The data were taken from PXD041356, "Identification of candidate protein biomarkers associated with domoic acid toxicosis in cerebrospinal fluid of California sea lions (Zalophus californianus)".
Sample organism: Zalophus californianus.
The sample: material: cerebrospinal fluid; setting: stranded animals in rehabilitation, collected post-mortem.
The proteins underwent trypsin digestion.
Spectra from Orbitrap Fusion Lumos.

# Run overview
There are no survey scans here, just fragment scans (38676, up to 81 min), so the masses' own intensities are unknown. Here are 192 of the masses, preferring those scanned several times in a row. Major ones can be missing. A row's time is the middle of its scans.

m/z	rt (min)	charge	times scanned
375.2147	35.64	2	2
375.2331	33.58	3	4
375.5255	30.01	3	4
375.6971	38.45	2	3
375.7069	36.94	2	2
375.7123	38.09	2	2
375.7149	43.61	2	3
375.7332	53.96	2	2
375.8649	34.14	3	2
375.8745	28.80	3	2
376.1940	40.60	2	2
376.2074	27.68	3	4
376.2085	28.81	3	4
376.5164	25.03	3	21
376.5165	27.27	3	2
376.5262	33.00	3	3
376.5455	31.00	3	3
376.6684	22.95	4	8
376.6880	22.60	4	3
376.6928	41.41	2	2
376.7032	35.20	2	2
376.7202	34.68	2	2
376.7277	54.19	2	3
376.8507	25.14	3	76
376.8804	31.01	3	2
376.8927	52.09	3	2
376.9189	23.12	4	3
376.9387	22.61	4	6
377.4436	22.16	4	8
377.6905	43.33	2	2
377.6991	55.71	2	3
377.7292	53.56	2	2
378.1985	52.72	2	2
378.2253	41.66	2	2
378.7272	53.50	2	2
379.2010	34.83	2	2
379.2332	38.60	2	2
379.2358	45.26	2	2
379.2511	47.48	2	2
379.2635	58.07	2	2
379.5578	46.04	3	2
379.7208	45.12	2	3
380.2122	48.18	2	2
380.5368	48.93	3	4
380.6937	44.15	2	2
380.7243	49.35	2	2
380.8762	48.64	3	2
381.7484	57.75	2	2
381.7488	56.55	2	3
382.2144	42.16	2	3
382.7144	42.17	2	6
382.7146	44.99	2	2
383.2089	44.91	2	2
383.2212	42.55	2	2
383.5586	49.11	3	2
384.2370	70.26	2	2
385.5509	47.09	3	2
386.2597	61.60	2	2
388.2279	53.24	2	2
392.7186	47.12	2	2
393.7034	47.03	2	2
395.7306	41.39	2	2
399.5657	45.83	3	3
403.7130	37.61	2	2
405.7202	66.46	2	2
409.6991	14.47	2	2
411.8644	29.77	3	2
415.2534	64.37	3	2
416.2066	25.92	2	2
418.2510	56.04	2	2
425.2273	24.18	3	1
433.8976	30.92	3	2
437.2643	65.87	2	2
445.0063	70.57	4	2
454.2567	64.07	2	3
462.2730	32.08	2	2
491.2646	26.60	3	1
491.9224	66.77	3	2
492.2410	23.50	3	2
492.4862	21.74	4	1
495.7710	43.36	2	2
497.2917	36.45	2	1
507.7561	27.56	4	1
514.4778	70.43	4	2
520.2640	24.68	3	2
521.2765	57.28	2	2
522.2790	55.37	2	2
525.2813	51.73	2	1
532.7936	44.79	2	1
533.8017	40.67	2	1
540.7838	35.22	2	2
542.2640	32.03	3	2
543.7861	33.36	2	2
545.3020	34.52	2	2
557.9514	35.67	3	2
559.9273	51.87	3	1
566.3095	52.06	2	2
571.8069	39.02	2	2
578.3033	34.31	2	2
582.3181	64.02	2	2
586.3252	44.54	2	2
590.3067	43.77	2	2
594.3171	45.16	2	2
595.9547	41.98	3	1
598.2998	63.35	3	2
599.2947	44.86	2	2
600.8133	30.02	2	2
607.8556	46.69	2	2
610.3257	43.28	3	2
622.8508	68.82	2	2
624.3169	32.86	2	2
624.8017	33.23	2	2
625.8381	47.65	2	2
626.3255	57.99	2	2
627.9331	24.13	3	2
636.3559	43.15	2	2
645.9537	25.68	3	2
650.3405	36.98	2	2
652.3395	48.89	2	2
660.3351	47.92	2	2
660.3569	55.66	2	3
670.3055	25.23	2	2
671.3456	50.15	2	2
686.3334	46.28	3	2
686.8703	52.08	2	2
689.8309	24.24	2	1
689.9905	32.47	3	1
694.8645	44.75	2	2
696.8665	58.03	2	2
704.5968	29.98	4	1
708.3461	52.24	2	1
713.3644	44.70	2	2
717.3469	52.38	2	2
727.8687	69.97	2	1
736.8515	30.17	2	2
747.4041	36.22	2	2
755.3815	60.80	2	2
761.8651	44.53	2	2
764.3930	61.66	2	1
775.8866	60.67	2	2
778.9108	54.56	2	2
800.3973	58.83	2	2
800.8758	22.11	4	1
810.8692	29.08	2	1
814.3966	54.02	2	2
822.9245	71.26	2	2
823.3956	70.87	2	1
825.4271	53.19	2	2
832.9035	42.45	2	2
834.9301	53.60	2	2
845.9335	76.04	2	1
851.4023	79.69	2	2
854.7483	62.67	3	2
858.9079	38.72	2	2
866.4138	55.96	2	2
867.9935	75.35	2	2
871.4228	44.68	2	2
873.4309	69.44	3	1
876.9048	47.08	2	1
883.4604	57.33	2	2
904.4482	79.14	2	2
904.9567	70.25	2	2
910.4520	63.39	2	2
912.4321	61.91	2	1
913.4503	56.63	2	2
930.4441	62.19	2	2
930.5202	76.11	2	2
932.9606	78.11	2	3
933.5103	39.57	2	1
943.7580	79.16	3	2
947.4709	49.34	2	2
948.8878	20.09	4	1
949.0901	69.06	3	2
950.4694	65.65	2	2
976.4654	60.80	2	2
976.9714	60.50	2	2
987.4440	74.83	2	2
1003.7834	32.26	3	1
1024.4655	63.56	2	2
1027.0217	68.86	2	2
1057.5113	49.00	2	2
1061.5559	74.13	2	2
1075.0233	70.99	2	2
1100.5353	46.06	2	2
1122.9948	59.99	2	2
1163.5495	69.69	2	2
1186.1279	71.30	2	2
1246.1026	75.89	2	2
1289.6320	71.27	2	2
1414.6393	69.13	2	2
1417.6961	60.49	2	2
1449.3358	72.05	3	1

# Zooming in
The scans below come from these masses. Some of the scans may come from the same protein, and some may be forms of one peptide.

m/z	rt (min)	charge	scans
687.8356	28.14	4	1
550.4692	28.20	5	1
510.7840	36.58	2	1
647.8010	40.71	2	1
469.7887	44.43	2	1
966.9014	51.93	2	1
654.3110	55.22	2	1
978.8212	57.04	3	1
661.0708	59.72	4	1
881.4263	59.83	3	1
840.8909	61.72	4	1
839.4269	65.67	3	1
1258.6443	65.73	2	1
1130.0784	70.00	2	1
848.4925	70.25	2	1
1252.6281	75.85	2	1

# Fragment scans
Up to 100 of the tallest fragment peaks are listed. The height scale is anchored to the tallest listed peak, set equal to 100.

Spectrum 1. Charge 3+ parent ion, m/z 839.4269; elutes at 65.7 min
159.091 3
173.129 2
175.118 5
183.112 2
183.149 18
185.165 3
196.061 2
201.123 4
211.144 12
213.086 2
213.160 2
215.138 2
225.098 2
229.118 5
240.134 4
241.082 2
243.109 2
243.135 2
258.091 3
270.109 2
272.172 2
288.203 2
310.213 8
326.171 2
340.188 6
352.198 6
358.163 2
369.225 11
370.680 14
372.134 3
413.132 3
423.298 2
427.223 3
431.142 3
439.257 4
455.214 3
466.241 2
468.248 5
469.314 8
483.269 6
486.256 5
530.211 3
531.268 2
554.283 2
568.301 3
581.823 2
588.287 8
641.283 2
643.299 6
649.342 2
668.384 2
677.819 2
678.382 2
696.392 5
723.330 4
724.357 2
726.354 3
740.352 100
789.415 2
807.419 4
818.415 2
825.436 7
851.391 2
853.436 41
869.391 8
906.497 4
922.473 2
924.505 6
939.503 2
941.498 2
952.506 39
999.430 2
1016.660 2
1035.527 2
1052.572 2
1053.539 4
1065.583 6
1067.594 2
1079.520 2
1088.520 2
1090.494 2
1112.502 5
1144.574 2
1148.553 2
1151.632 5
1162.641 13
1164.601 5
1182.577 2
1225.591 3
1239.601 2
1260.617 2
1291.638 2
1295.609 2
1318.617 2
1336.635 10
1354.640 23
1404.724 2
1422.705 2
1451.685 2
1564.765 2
Assignments: y1 +R = 175.118, y2 +P = 272.172, y3 +P = 369.225, y4 +N = 483.269, y5 +C(+57.02) = 643.299, y6 +P = 740.352, y6++ = 370.680, y7 +L = 853.436, y7++ = 427.223, y8 +V = 952.506, y9 +I = 1065.583, y10 +P = 1162.641, y10++ = 581.823, b4 = 486.256, b6 +PL = 696.392, b7 +E = 825.436, b8 +V = 924.505, b9 +E = 1053.539, b10 +E = 1182.577, b11 +G = 1239.601, b12 +D = 1354.640, b12++ = 677.819, b13 +P = 1451.685, b13++ = 726.354, b14 +I = 1564.765, y3-NH3 = 352.198, y4-NH3 = 466.241, y6-NH3 = 723.330, b2-H2O = 240.134, b4-H2O = 468.248, b6-H2O = 678.382, b6-NH3++ = 340.188, b7-H2O = 807.419, b8-H2O = 906.497, b9-H2O = 1035.527, b12-H2O = 1336.635, int. PL-CO = 183.149, int. IV-CO = 185.165, int. ID-CO = 201.123, int. PL = 211.144, int. DP = 213.086, int. IV = 213.160, int. LE-CO = 215.138, int. ID = 229.118, int. LE = 243.135, int. PC(+57.02) = 258.091, int. GDP = 270.109, int. PIV = 310.213, int. IDP = 326.171, int. EVE = 358.163, int. PC(+57.02)N = 372.134, int. PIVL = 423.298, int. EEGD = 431.142, int. IDPL = 439.257, int. DPLE = 455.214, int. PLEVE = 568.301
Rank 1: EKIDPLEVEEGDPIVLPC(+57.02)NPPR
Assignment confidence: strong, 90%

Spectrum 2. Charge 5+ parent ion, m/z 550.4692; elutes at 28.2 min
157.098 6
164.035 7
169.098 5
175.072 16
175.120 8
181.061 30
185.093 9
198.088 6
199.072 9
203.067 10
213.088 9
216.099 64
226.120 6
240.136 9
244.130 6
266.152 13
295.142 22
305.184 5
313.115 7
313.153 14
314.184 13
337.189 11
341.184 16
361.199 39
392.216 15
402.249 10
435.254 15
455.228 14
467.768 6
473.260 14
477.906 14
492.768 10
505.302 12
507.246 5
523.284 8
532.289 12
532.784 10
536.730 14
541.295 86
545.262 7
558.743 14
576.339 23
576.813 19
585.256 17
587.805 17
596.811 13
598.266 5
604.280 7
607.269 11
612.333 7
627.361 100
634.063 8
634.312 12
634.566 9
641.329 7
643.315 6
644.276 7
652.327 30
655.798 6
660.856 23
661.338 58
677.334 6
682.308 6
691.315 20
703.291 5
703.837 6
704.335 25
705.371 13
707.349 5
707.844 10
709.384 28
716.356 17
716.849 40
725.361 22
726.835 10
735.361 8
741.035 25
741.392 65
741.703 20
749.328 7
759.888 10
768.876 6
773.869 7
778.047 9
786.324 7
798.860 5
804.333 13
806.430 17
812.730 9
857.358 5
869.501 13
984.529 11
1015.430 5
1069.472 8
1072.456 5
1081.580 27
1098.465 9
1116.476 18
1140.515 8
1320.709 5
Assignments: y1 +R = 175.120, y3 +NI = 402.249, y5 +PQ = 627.361, y5++ = 314.184, y7 +KN = 869.501, y7++ = 435.254, y8 +D = 984.529, y8++ = 492.768, y9 +P = 1081.580, y9++ = 541.295, y9+++ = 361.199, y10++ +A = 576.813, y11++ +A = 612.333, y12 +P = 1320.709, y12++ = 660.856, y13++ +P = 709.384, y13+++ = 473.260, y17+++ = 641.329, y20+++ +PSD = 741.035, y22+++ +SQ = 812.730, b2 +SQ = 216.099, b3 +P = 313.153, b15++ = 798.860, y9-H2O++ = 532.289, y9-NH3++ = 532.784, b2-H2O = 198.088, b2-NH3 = 199.072, b3-H2O = 295.142, int. PS-CO = 157.098, int. PA = 169.098, int. PS = 185.093, int. PD = 213.088, int. QP = 226.120, int. PAA = 240.136, int. DK = 244.130, int. PPA = 266.152, int. PPAA = 337.189, int. PDK = 341.184, int. PDKN = 455.228
Rank 1: SQPSQPSDHHETPPAAPDKNPQNIR
Assignment confidence: very strong, 99%
Likely co-fragmented peptide: DSQEEEKTEALSSAK/3 at m/z 551.26, with b2 = 203.067, y3 = 305.184, y4 = 392.216, y5 = 505.302, y6 = 576.339, y8 = 806.430

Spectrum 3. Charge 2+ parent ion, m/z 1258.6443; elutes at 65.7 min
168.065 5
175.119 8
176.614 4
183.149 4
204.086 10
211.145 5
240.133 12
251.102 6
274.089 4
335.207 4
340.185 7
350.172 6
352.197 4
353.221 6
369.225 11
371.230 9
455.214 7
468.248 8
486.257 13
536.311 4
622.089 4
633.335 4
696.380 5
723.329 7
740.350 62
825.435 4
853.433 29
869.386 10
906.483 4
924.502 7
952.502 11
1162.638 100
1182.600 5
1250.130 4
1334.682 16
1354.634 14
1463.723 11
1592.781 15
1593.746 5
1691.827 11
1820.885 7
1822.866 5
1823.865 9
The same neutral mass as scan 1, in a different charge state and at about the same time. The peaks in common include that scan's b8, b12, y1, y3, y6, y7, y8 and y10.
Assignments: y1 +R = 175.119, y3 +PP = 369.225, y6 +PC(+57.02)N = 740.350, y7 +L = 853.433, y8 +V = 952.502, y10 +PI = 1162.638, y12 +GD = 1334.682, y13 +E = 1463.723, y14 +E = 1592.781, y15 +V = 1691.827, y16 +E = 1820.885, b3 +EKI = 371.230, b4 +D = 486.257, b7 +PLE = 825.435, b8 +V = 924.502, b12 = 1354.634, y3-NH3 = 352.197, y6-NH3 = 723.329, b2-H2O = 240.133, b3-H2O = 353.221, b4-H2O = 468.248, b8-H2O = 906.483, parent-NH3++ = 1250.130, int. PL-CO = 183.149, int. PL = 211.145, int. PLE = 340.185, int. DPLE = 455.214
Rank 1: EKIDPLEVEEGDPIVLPC(+57.02)NPPR
Assignment confidence: very strong, 99%

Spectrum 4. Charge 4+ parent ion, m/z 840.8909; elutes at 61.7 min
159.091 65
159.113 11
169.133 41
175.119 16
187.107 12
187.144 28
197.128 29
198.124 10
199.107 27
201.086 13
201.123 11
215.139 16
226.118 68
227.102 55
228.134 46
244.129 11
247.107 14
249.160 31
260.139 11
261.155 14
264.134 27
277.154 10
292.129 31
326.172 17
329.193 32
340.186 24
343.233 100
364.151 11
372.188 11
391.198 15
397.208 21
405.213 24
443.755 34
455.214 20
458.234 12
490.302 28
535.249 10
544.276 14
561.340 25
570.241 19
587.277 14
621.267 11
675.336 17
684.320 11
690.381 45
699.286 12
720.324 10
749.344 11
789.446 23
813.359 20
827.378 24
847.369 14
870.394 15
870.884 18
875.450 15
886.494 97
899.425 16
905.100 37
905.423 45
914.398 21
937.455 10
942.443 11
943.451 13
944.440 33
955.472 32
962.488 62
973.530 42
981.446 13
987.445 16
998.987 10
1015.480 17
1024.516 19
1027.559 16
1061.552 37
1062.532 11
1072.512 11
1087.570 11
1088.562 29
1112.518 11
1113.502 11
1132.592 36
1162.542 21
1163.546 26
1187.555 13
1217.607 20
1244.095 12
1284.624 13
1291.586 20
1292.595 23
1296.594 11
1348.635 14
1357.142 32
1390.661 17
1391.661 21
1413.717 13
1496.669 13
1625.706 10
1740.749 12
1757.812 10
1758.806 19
Assignments: y1 +R = 175.119, y3 +PG = 329.193, y4 +E = 458.234, y5 +E = 587.277, y9 = 1015.480, y10 +F = 1162.542, y11 +E = 1291.586, y12 +V = 1390.661, b2 +LT = 215.139, b10++ = 570.241, b2-H2O = 197.128, a2 = 187.144, imm(W) = 159.091, y10 M+1 = 1163.546, y11 M+1 = 1292.595, y12 M+1 = 1391.661
Rank 1: LTWEAGDDHNSHISEYIVEFEGNKEEPGR via the M+2 peak
Assignment confidence: strong, 85%
Could also be: none of these - very weak, 15%

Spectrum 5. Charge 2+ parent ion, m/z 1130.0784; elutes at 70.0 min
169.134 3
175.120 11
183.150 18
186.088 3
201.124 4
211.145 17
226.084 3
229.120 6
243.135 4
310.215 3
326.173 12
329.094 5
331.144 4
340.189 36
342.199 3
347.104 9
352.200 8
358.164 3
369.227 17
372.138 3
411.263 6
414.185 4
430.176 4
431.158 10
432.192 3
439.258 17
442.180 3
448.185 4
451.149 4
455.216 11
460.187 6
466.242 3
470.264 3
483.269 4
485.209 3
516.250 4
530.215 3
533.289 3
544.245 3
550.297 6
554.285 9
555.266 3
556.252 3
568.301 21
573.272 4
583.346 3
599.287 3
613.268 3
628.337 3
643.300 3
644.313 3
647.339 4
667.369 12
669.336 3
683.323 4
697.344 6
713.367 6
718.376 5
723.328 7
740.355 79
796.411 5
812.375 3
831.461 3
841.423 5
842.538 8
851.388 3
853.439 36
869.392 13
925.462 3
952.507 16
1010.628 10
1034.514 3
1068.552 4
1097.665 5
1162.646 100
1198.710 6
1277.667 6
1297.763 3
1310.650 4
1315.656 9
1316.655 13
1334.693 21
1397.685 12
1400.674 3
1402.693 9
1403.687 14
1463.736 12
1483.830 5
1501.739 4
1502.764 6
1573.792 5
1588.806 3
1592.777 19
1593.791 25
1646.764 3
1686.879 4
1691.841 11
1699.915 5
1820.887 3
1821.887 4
Relative to scan 1, the neutral mass is about 257.12 Da lighter. Recurring here: that scan's y1, y3, y4, y5, y6, y7, y8 and y10. Moved by the same mass: scan 1's b9 to 796.411 (b7 here), b10 to 925.462 (b8 here).
Assignments: y1 +R = 175.120, y3 +PP = 369.227, y4 +N = 483.269, y5 +C(+57.02) = 643.300, y6 +P = 740.355, y7 +L = 853.439, y8 +V = 952.507, y10 +PI = 1162.646, y11 +D = 1277.667, y12 +G = 1334.693, y13 +E = 1463.736, y14 +E = 1592.777, y15 +V = 1691.841, y16 +E = 1820.887, b2 +ID = 229.120, b3 +P = 326.173, b4 +L = 439.258, b5 +E = 568.301, b6 +V = 667.369, b7 +E = 796.411, b8 +E = 925.462, y3-NH3 = 352.200, y4-NH3 = 466.242, y6-NH3 = 723.328, a2 = 201.124, a4 = 411.263, int. PL-CO = 183.150, int. PL = 211.145, int. LE = 243.135, int. PIV = 310.215, int. PLE = 340.189, int. EVE = 358.164, int. PC(+57.02)N = 372.138, int. DPLE = 455.216, int. PLEVEE = 697.344, y14 M+1 = 1593.791, y16 M+1 = 1821.887
Rank 1: IDPLEVEEGDPIVLPC(+57.02)NPPR
Assignment confidence: very strong, 99%
Likely co-fragmented peptide: QGFDISEGEVTSPAPATSLILK/2 at m/z 1130.59, with b2 = 186.088, b4 = 448.185, y8 = 842.538, y10 = 1010.628, y11 = 1097.665, y12 = 1198.710, y17 = 1699.915

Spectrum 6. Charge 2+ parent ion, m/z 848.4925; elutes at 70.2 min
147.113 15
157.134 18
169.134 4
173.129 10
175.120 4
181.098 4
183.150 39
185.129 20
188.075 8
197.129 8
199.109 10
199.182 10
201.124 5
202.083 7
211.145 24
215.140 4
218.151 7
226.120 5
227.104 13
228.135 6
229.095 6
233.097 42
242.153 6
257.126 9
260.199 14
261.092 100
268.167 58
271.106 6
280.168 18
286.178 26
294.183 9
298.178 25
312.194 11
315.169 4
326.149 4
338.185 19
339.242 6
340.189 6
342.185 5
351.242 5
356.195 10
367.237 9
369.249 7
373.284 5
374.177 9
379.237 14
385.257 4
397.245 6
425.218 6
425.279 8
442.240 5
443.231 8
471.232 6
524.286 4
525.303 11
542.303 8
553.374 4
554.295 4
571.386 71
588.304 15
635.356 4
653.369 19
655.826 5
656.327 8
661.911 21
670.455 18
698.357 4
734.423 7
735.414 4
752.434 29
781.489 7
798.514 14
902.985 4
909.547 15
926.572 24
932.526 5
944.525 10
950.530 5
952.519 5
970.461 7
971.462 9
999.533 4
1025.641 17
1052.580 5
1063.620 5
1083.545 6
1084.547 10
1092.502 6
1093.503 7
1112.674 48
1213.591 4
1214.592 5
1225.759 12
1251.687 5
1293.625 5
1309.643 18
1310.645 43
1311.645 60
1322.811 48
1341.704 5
Assignments: y1 +K = 147.113, y2 +I = 260.199, y3 +I = 373.284, y5 +PT = 571.386, y6 +V = 670.455, y7 +Q = 798.514, y8 +Q = 926.572, y9 +V = 1025.641, y10 +S = 1112.674, y11 +L = 1225.759, y12 +P = 1322.811, y12++ = 661.911, b2 +ME = 261.092, b3 +I = 374.177, b4 +P = 471.232, y5-H2O = 553.374, y7-NH3 = 781.489, y8-NH3 = 909.547, a2 = 233.097, int. PLS-H2O = 280.168, int. PTI-H2O = 294.183, int. PLS = 298.178, int. PTI = 312.194, int. SVQ = 315.169, int. EIP = 340.189, int. VQQ = 356.195, int. PLSV = 397.245, int. PTII = 425.279, int. SVQQ = 443.231, int. PLSVQ = 525.303, int. PLSVQQ = 653.369
Rank 1: MEIPLSVQQVPTIIK
Assignment confidence: very strong, 99%

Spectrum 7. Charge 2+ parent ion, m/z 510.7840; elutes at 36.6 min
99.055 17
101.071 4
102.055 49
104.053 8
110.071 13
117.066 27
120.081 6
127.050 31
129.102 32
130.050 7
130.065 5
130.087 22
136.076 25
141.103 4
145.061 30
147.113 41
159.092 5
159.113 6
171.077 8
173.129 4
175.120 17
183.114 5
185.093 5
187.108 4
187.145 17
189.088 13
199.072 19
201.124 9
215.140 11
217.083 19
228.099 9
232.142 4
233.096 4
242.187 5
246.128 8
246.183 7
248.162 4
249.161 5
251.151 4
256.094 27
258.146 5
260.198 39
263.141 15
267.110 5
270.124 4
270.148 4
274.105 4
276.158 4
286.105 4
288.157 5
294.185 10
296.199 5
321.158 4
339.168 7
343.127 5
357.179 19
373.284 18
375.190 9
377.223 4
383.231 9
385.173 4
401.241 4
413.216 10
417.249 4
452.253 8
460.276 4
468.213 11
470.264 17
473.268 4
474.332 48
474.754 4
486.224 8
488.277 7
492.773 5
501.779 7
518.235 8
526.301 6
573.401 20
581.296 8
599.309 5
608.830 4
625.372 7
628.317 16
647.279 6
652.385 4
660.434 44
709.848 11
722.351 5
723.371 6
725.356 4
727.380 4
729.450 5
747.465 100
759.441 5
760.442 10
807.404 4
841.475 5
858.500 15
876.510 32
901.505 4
Assignments: y1 +K = 147.113, y2 +L = 260.198, y3 +I = 373.284, y4 +T = 474.332, y5 +V = 573.401, y6 +S = 660.434, y7 +S = 747.465, y8 +E = 876.510, b2 +GS = 145.061, b3 +E = 274.105, y1-H2O = 129.102, y1-NH3 = 130.087, y2-H2O = 242.187, y7-H2O = 729.450, y8-H2O = 858.500, y9-H2O++ = 473.268, b2-H2O = 127.050, b3-H2O = 256.094, b4-H2O = 343.127, a2 = 117.066, parent-H2O++ = 501.779, int. SV-CO = 159.113, int. VT-CO = 173.129, int. VT-H2O = 183.114, int. SV = 187.108, int. TI-CO = 187.145, int. SE-CO = 189.088, int. SE-H2O = 199.072, int. VT = 201.124, int. TI = 215.140, int. SE = 217.083, int. SVT-H2O = 270.148, int. SVT = 288.157, int. SSVT = 375.190, int. SVTI = 401.241, imm(E) = 102.055
Rank 1: GSESSVTILK
Assignment confidence: very strong, 99%

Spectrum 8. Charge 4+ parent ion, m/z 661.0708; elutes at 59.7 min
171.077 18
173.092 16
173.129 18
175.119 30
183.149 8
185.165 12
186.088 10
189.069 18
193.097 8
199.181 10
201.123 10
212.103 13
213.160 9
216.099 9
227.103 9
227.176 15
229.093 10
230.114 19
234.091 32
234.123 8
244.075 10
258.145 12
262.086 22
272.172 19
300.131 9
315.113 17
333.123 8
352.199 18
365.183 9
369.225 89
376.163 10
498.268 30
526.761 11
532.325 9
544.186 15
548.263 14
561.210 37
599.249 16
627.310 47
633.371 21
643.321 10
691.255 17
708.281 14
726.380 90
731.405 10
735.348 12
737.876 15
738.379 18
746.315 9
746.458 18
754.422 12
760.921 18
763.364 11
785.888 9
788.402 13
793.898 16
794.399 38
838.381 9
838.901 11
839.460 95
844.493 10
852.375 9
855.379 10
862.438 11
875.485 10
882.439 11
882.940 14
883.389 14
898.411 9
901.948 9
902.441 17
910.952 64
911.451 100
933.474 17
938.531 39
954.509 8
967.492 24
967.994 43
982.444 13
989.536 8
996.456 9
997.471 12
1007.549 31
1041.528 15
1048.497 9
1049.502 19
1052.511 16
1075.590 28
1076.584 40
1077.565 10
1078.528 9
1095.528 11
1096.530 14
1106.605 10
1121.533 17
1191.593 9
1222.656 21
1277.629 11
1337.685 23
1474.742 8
Assignments: y1 +R = 175.119, y2 +P = 272.172, y3 +P = 369.225, y4 +E = 498.268, y5 +E = 627.310, y6 +V = 726.380, y7 +I = 839.460, y8 +V = 938.531, y9 +H = 1075.590, y10 +F = 1222.656, y11 +D = 1337.685, y12 +H = 1474.742, y12++ = 737.876, y13++ +T = 788.402, y15++ +ST = 882.439, y16++ +G = 910.952, y17++ +L = 967.492, b2 +C(+57.02)T = 262.086, b3 +A = 333.123, b5 +NN = 561.210, b6 +F = 708.281, y3-NH3 = 352.199, y16-H2O++ = 901.948, y16-NH3++ = 902.441, b2-H2O = 244.075, b3-H2O = 315.113, b5-NH3 = 544.186, b6-NH3 = 691.255, a2 = 234.091, int. TA = 173.092, int. VI-CO = 185.165, int. AN = 186.088, int. VI = 213.160, int. EP = 227.103, int. NN = 229.093, int. LGS = 258.145, int. ANN = 300.131, int. NNF = 376.163, y12++ M+1 = 738.379, y15++ M+1 = 882.940, y16++ M+1 = 911.451, y17++ M+1 = 967.994
Rank 1: C(+57.02)TANNFLGSTTHDFHVIVEEPPR
Assignment confidence: very strong, 99%

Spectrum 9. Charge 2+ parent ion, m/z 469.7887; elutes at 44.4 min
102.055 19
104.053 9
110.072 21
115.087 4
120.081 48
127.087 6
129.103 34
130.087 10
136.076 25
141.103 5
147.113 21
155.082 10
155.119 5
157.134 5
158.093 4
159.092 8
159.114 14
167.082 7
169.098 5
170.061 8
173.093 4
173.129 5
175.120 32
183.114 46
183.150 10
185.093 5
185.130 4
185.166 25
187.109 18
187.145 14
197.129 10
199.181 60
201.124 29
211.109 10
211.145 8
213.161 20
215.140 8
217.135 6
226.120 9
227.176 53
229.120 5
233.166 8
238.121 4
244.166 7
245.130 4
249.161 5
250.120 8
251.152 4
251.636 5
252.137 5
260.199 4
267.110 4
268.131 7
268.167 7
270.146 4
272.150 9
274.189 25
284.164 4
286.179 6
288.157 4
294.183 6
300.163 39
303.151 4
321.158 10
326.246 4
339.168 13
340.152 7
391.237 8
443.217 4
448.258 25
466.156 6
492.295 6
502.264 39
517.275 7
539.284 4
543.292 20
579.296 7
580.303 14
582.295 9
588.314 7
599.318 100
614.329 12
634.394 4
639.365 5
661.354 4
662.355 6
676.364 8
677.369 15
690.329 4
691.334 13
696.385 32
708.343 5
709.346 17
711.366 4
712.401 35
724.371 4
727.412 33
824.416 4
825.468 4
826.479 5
Assignments: y1 +R = 175.120, y4 +PTE = 502.264, y4++ = 251.636, y5 +P = 599.318, y5++ = 300.163, y6 +L = 712.401, b2 +LL = 227.176, y1-NH3 = 158.093, y5-NH3 = 582.295, a2 = 199.181, imm(E) = 102.055
Rank 1: LLLPPTER
Assignment confidence: very strong, 99%
Likely co-fragmented peptide: EVEMGPFK/2 at m/z 468.73, with y1 = 147.113, b2 = 229.120, y2 = 294.183, y3 = 391.237, y4 = 448.258, y5 = 579.296, y6 = 708.343

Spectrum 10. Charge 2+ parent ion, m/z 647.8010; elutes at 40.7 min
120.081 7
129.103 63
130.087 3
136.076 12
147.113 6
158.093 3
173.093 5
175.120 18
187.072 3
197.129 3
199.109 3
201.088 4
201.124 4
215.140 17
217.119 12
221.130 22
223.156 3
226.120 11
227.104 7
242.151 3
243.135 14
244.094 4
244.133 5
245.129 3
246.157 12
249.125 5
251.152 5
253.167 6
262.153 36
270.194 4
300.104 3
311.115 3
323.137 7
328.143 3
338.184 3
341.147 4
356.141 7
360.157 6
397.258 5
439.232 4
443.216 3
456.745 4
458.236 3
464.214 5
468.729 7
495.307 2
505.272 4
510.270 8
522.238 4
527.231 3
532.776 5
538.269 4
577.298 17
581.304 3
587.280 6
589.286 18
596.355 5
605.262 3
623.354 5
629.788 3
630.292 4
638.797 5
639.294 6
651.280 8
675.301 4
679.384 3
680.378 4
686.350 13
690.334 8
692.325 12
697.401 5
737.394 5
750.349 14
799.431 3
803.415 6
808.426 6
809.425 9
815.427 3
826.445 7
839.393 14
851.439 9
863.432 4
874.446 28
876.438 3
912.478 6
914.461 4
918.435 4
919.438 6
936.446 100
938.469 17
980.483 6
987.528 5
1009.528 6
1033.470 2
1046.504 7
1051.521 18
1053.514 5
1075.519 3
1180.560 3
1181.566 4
Assignments: y1 +R = 175.120, y2 +S = 262.153, y4 +SD = 464.214, y5 +L = 577.298, y6 +D = 692.325, y7 +F = 839.393, y8 +P = 936.446, y8++ = 468.729, y9++ +K = 532.776, b8 = 918.435, y1-NH3 = 158.093, y2-NH3 = 245.129, y3-NH3 = 360.157, y6-NH3 = 675.301, b3-H2O = 341.147, parent-H2O++ = 638.797, parent-NH3++ = 639.294, imm(F) = 120.081
Rank 1: DDKPFDLSDSR
Assignment confidence: very strong, 99%
Likely co-fragmented peptide: LRPQTYDLQESNVHLK/3 at m/z 647.68, with y1 = 147.113, b2 = 270.194, y3 = 397.258, b4 = 495.307, b5 = 596.355, y6 = 697.401, y7 = 826.445, b7 = 874.446, b8 = 987.528

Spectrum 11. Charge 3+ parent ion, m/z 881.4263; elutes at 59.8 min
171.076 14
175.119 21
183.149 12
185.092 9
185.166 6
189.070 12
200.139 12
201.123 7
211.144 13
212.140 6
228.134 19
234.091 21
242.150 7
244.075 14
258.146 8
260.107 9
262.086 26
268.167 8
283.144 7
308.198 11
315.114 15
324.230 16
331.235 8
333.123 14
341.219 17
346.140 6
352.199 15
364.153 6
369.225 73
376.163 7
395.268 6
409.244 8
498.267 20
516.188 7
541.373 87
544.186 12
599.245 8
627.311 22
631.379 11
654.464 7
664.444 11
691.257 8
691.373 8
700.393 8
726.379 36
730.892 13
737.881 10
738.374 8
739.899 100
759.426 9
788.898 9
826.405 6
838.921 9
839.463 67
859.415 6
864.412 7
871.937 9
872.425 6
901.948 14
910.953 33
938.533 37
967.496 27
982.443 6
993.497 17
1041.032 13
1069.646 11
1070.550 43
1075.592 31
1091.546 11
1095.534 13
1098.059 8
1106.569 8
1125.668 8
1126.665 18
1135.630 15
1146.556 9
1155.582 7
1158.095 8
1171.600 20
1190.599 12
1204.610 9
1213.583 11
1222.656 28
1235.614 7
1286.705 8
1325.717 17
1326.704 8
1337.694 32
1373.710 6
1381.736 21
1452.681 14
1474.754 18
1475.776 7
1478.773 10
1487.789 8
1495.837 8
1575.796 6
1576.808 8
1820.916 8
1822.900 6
Assignments: y1 +R = 175.119, y3 +PP = 369.225, y4 +E = 498.267, y5 +E = 627.311, y6 +V = 726.379, y7 +I = 839.463, y8 +V = 938.533, y9 +H = 1075.592, y10 +F = 1222.656, y11 +D = 1337.694, y12 +H = 1474.754, y12++ = 737.881, y13 +T = 1575.796, y14++ +T = 838.921, y16 +GS = 1820.916, y16++ = 910.953, y17++ +L = 967.496, y18++ +F = 1041.032, y19++ +N = 1098.059, y21++ +AN = 1190.599, b2 +C(+57.02)T = 262.086, b3 +A = 333.123, y3-NH3 = 352.199, y16-H2O++ = 901.948, y20-NH3++ = 1146.556, b2-H2O = 244.075, b3-H2O = 315.114, b5-NH3 = 544.186, b6-NH3 = 691.257, a2 = 234.091, int. LGS = 258.146, int. NNF = 376.163, y13 M+1 = 1576.808
Rank 1: C(+57.02)TANNFLGSTTHDFHVIVEEPPR via the M+1 peak
Assignment confidence: very strong, 99%

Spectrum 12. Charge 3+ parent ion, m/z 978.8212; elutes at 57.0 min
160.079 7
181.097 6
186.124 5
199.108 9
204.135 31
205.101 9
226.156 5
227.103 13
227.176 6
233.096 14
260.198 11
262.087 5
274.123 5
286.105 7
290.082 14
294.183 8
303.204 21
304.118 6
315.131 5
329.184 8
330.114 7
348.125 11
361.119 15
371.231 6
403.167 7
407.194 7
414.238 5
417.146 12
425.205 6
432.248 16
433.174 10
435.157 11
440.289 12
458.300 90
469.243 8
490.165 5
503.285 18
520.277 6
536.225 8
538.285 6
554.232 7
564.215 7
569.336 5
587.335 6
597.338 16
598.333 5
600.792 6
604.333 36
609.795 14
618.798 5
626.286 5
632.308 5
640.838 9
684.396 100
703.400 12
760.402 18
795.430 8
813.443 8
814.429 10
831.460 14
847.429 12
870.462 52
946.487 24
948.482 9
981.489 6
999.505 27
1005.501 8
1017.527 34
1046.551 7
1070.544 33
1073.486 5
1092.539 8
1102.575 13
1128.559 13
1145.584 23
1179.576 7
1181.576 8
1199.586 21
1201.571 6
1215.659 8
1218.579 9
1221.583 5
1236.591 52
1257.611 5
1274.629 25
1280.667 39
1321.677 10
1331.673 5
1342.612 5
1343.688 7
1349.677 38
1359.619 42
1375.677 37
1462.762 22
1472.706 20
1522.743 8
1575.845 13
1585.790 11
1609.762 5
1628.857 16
Assignments: y2 +IK = 260.198, y4 +PT = 458.300, y6 +PE = 684.396, y7 +E = 813.443, y8 +G = 870.462, y9 +E = 999.505, y10 +A = 1070.544, y11 +E = 1199.586, y12 +C(+57.02) = 1359.619, y13 +L = 1472.706, y14 +L = 1585.790, b2 +KP = 226.156, b6 = 597.338, b7 +Y = 760.402, b8 +S = 847.429, b9 +T = 948.482, b10 +G = 1005.501, b11 +S = 1092.539, b12 +S = 1179.576, b13 +G = 1236.591, b13++ = 618.798, b14 +I = 1349.677, b15 +L = 1462.762, b16 +L = 1575.845, y4-H2O = 440.289, y5-H2O = 569.336, y7-H2O = 795.430, y9-H2O = 981.489, y11-H2O = 1181.576, b13-H2O = 1218.579, b13-H2O++ = 609.795, b14-H2O = 1331.673, a14 = 1321.677, int. PT-H2O = 181.097, int. PT = 199.108, int. EP = 227.103, int. IL = 227.176, int. C(+57.02)E-CO = 262.087, int. LC(+57.02) = 274.123, int. C(+57.02)E = 290.082, int. C(+57.02)EA = 361.119, int. SGIL = 371.231, int. LC(+57.02)E = 403.167, int. SGVY = 407.194, int. PEPT = 425.205, int. PQSGV = 469.243, int. C(+57.02)EAE = 490.165, int. PQSGVY = 632.308
Rank 1: KPQSGVYSTGSSGILLC(+57.02)EAEGEPEPTIK
Assignment confidence: very strong, 99%
Likely co-fragmented peptide: MTDSFTEQADQVTAEVGK/2 at m/z 978.95, with y2 = 204.135, b2 = 233.096, y3 = 303.204, b3 = 348.125, y4 = 432.248, b4 = 435.157, y5 = 503.285, y6 = 604.333, y7 = 703.400, y8 = 831.460, y9 = 946.487, y10 = 1017.527, y11 = 1145.584, y12 = 1274.629, y13 = 1375.677, y14 = 1522.743

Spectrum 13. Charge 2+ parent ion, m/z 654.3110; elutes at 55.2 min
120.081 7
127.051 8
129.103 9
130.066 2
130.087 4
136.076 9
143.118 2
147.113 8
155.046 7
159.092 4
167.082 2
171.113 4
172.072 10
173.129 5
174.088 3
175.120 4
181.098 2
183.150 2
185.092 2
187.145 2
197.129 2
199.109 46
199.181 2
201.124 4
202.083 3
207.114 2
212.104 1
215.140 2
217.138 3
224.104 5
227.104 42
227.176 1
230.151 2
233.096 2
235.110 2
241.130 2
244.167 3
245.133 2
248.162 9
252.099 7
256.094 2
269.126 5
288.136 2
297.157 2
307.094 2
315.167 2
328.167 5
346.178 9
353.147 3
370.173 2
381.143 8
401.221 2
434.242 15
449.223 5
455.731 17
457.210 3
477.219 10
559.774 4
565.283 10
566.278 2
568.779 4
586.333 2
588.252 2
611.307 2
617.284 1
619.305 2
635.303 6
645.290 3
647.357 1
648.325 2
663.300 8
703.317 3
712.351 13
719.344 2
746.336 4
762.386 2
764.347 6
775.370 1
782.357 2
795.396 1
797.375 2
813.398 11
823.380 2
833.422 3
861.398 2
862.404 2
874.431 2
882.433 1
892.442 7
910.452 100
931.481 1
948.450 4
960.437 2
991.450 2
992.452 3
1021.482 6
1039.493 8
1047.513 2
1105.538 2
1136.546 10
Assignments: y1 +K = 147.113, y2 +T = 248.162, y3 +W = 434.242, y4 +M = 565.283, y5 +F = 712.351, y6 +T = 813.398, y7 +P = 910.452, y7++ = 455.731, y8 +E = 1039.493, y9 +P = 1136.546, y9++ = 568.779, b2 +GN = 172.072, b3 +P = 269.126, y1-H2O = 129.103, y1-NH3 = 130.087, y2-H2O = 230.151, y6-H2O = 795.396, y7-H2O = 892.442, y8-H2O = 1021.482, y9-H2O++ = 559.774, y10-NH3++ = 617.284, b2-NH3 = 155.046, b3-NH3 = 252.099, b4-NH3 = 381.143, a3 = 241.130, int. PT-CO = 171.113, int. PT-H2O = 181.098, int. PT = 199.109, int. NP = 212.104, int. PE = 227.104, int. WT = 288.136, int. PTF-H2O = 328.167, int. PTF = 346.178, int. PTFM = 477.219, int. PTFMW = 663.300, int. PEPTFM = 703.317, int. PTFMWT = 764.347, imm(F) = 120.081, imm(W) = 159.092
Rank 1: GNPEPTFMWTK
Assignment confidence: very strong, 99%

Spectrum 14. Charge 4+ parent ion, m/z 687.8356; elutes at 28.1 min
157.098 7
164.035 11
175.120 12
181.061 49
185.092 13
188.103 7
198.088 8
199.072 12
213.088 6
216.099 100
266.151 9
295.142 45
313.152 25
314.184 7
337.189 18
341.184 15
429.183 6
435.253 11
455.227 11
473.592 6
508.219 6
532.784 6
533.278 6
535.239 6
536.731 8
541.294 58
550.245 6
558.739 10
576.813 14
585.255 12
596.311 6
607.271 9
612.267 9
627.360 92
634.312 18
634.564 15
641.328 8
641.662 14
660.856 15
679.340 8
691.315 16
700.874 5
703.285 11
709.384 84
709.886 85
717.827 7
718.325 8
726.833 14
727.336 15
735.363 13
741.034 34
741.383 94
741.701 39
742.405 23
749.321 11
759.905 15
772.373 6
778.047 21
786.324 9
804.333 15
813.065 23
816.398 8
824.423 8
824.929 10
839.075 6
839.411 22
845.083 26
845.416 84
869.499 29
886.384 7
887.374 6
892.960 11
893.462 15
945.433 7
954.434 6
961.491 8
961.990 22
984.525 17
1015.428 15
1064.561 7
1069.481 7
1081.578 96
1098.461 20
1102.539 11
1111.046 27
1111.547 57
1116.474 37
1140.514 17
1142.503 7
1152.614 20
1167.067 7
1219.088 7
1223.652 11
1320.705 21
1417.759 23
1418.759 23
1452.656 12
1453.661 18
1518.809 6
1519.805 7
Same neutral mass as scan 2, at another charge and at about the same time. Recurring here: scan 2's y9, y9++, y10++, y12, y12++, y13++, y17+++ and y20+++.
Assignments: y1 +R = 175.120, y5 = 627.360, y5++ = 314.184, y7 +KN = 869.499, y7++ = 435.253, y8 +D = 984.525, y9 +P = 1081.578, y9++ = 541.294, y10 +A = 1152.614, y10++ = 576.813, y11 +A = 1223.652, y12 +P = 1320.705, y12++ = 660.856, y13 +P = 1417.759, y13++ = 709.384, y14 +T = 1518.809, y14++ = 759.905, y15++ +E = 824.423, y16++ +H = 892.960, y17++ +H = 961.491, y17+++ = 641.328, y20++ +PSD = 1111.046, y20+++ = 741.034, y23+++ +PSQ = 845.083, b2 +SQ = 216.099, b3 +P = 313.152, y9-NH3 = 1064.561, y9-NH3++ = 532.784, y13-NH3++ = 700.874, y20-NH3++ = 1102.539, b2-H2O = 198.088, b2-NH3 = 199.072, b3-H2O = 295.142, a2 = 188.103, int. PS-CO = 157.098, int. PS = 185.092, int. PD = 213.088, int. PPA = 266.151, int. PPAA = 337.189, int. PDK = 341.184, int. PDKN = 455.227, int. PSQPSD = 612.267, int. PSDHHE = 703.285, y17+++ M+1 = 641.662, y13++ M+1 = 709.886, y15++ M+1 = 824.929, y16++ M+1 = 893.462, y20++ M+1 = 1111.547, y13 M+1 = 1418.759, y14 M+1 = 1519.805
Rank 1: SQPSQPSDHHETPPAAPDKNPQNIR
Assignment confidence: very strong, 99%

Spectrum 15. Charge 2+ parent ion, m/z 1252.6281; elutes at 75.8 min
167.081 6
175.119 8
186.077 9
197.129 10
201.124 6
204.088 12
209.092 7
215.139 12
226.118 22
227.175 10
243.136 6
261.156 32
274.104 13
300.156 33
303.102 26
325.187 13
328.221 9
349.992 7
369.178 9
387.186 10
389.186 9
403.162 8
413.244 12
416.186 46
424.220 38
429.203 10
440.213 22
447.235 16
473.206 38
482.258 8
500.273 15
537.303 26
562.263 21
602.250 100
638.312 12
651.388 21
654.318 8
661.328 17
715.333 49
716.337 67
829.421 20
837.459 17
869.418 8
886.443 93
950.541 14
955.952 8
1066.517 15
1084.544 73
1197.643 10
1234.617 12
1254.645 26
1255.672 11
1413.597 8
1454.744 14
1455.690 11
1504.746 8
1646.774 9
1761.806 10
Assignments: y2 +NK = 261.156, y3 +W = 447.235, y4 +D = 562.263, y5 +V = 661.328, y7 +PQ = 886.443, y9 +PT = 1084.544, y11 +GL = 1254.645, b3 +GDT = 274.104, b4 +L = 387.186, b5 +L = 500.273, y7-NH3 = 869.418, b4-H2O = 369.178, b5-H2O = 482.258, int. EGL = 300.156, int. PQV = 325.187, int. TLL = 328.221, int. LEC(+57.02) = 403.162, int. PTPQ = 424.220, int. PQVD = 440.213, int. PTPQVD = 638.312
Rank 1: GDTLLLEC(+57.02)FAEGLPTPQVDWNK via the M+1 peak
Assignment confidence: strong, 90%

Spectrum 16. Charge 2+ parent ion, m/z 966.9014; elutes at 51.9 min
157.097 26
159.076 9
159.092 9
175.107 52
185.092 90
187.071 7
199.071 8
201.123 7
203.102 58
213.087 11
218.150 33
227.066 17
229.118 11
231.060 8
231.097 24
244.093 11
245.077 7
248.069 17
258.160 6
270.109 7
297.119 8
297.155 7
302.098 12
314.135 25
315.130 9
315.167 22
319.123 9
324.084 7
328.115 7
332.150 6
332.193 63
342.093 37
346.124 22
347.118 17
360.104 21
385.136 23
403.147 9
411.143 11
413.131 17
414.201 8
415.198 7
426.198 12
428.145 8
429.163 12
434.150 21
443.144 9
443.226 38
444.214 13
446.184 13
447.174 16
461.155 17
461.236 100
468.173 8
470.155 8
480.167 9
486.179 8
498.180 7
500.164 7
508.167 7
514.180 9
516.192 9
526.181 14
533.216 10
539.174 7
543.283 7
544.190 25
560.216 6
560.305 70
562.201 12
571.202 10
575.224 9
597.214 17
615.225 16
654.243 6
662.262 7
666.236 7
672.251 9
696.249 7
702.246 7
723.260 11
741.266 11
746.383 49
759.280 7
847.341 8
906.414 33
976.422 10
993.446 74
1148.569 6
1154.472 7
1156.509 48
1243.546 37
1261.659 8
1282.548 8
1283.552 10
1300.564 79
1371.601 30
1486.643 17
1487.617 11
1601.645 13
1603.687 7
Assignments: y2 +AK = 218.150, y3 +N = 332.193, y4 +E = 461.236, y5 +V = 560.305, y6 +W = 746.383, y7 +C(+57.02) = 906.414, y8 +S = 993.446, y9 +Y = 1156.509, y10 +S = 1243.546, y11 +G = 1300.564, y12 +A = 1371.601, y14 +DD = 1601.645, b2 +TT = 203.102, b4 +ED = 447.174, b5 +D = 562.201, y2-NH3 = 201.123, y3-NH3 = 315.167, y4-H2O = 443.226, y4-NH3 = 444.214, y5-NH3 = 543.283, y8-NH3 = 976.422, y11-H2O = 1282.548, b2-H2O = 185.092, b3-H2O = 314.135, b4-H2O = 429.163, b5-H2O = 544.190, b6-H2O = 615.225, b7-H2O = 672.251, b8-H2O = 759.280, a2 = 175.107, int. DA-CO = 159.076, int. DA = 187.071, int. TE-H2O = 213.087, int. ED-H2O = 227.066, int. VE = 229.118, int. DD = 231.060, int. TE = 231.097, int. EN = 244.093, int. ED = 245.077, int. SC(+57.02) = 248.069, int. ENA-H2O = 297.119, int. DDA = 302.098, int. ENA = 315.130, int. C(+57.02)W-CO = 319.123, int. TED-H2O = 328.115, int. EDD-H2O = 342.093, int. TED = 346.124, int. C(+57.02)W = 347.118, int. EDD = 360.104, int. VENA = 414.201, int. WVE = 415.198, int. SC(+57.02)W = 434.150, int. C(+57.02)WV = 446.184, int. TEDD = 461.155, int. SC(+57.02)WV = 533.216, int. YSC(+57.02)W = 597.214, imm(W) = 159.092, y11-H2O M+1 = 1283.552
Rank 1: TTEDDAGSYSC(+57.02)WVENAK
Assignment confidence: very strong, 99%

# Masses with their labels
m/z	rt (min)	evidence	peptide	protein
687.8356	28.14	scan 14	SQPSQPSDHHETPPAAPDKNPQNIR	CHL1
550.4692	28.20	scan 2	SQPSQPSDHHETPPAAPDKNPQNIR	CHL1
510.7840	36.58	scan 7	GSESSVTILK	CHL1
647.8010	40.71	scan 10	DDKPFDLSDSR	CHL1
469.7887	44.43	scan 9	LLLPPTER	CHL1
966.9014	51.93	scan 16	TTEDDAGSYSC(+57.02)WVENAK	CHL1
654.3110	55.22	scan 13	GNPEPTFMWTK	CHL1
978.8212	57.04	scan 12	KPQSGVYSTGSSGILLC(+57.02)EAEGEPEPTIK	CHL1
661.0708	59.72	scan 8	C(+57.02)TANNFLGSTTHDFHVIVEEPPR	CHL1
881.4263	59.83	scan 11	C(+57.02)TANNFLGSTTHDFHVIVEEPPR via the M+1 peak	CHL1
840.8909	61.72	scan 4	LTWEAGDDHNSHISEYIVEFEGNKEEPGR via the M+2 peak	CHL1
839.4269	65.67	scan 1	EKIDPLEVEEGDPIVLPC(+57.02)NPPR	CHL1
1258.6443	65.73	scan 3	EKIDPLEVEEGDPIVLPC(+57.02)NPPR	CHL1
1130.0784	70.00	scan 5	IDPLEVEEGDPIVLPC(+57.02)NPPR	CHL1
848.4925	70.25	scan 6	MEIPLSVQQVPTIIK	CHL1
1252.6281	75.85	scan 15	GDTLLLEC(+57.02)FAEGLPTPQVDWNK via the M+1 peak	CHL1

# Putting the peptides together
- Scans 1, 2, 3, 4, 5, 6, 7, 8, 9, 10, 11, 12, 13, 14, 15 and 16: 13 peptides of Neural cell adhesion molecule L1-like protein (CHL1, A0A6J2CCV9). These scans cover residues 25-39, 61-82, 136-157, 253-292, 326-348, 352-379, 500-516, 646-674 and 711-735 of its 1225 residues.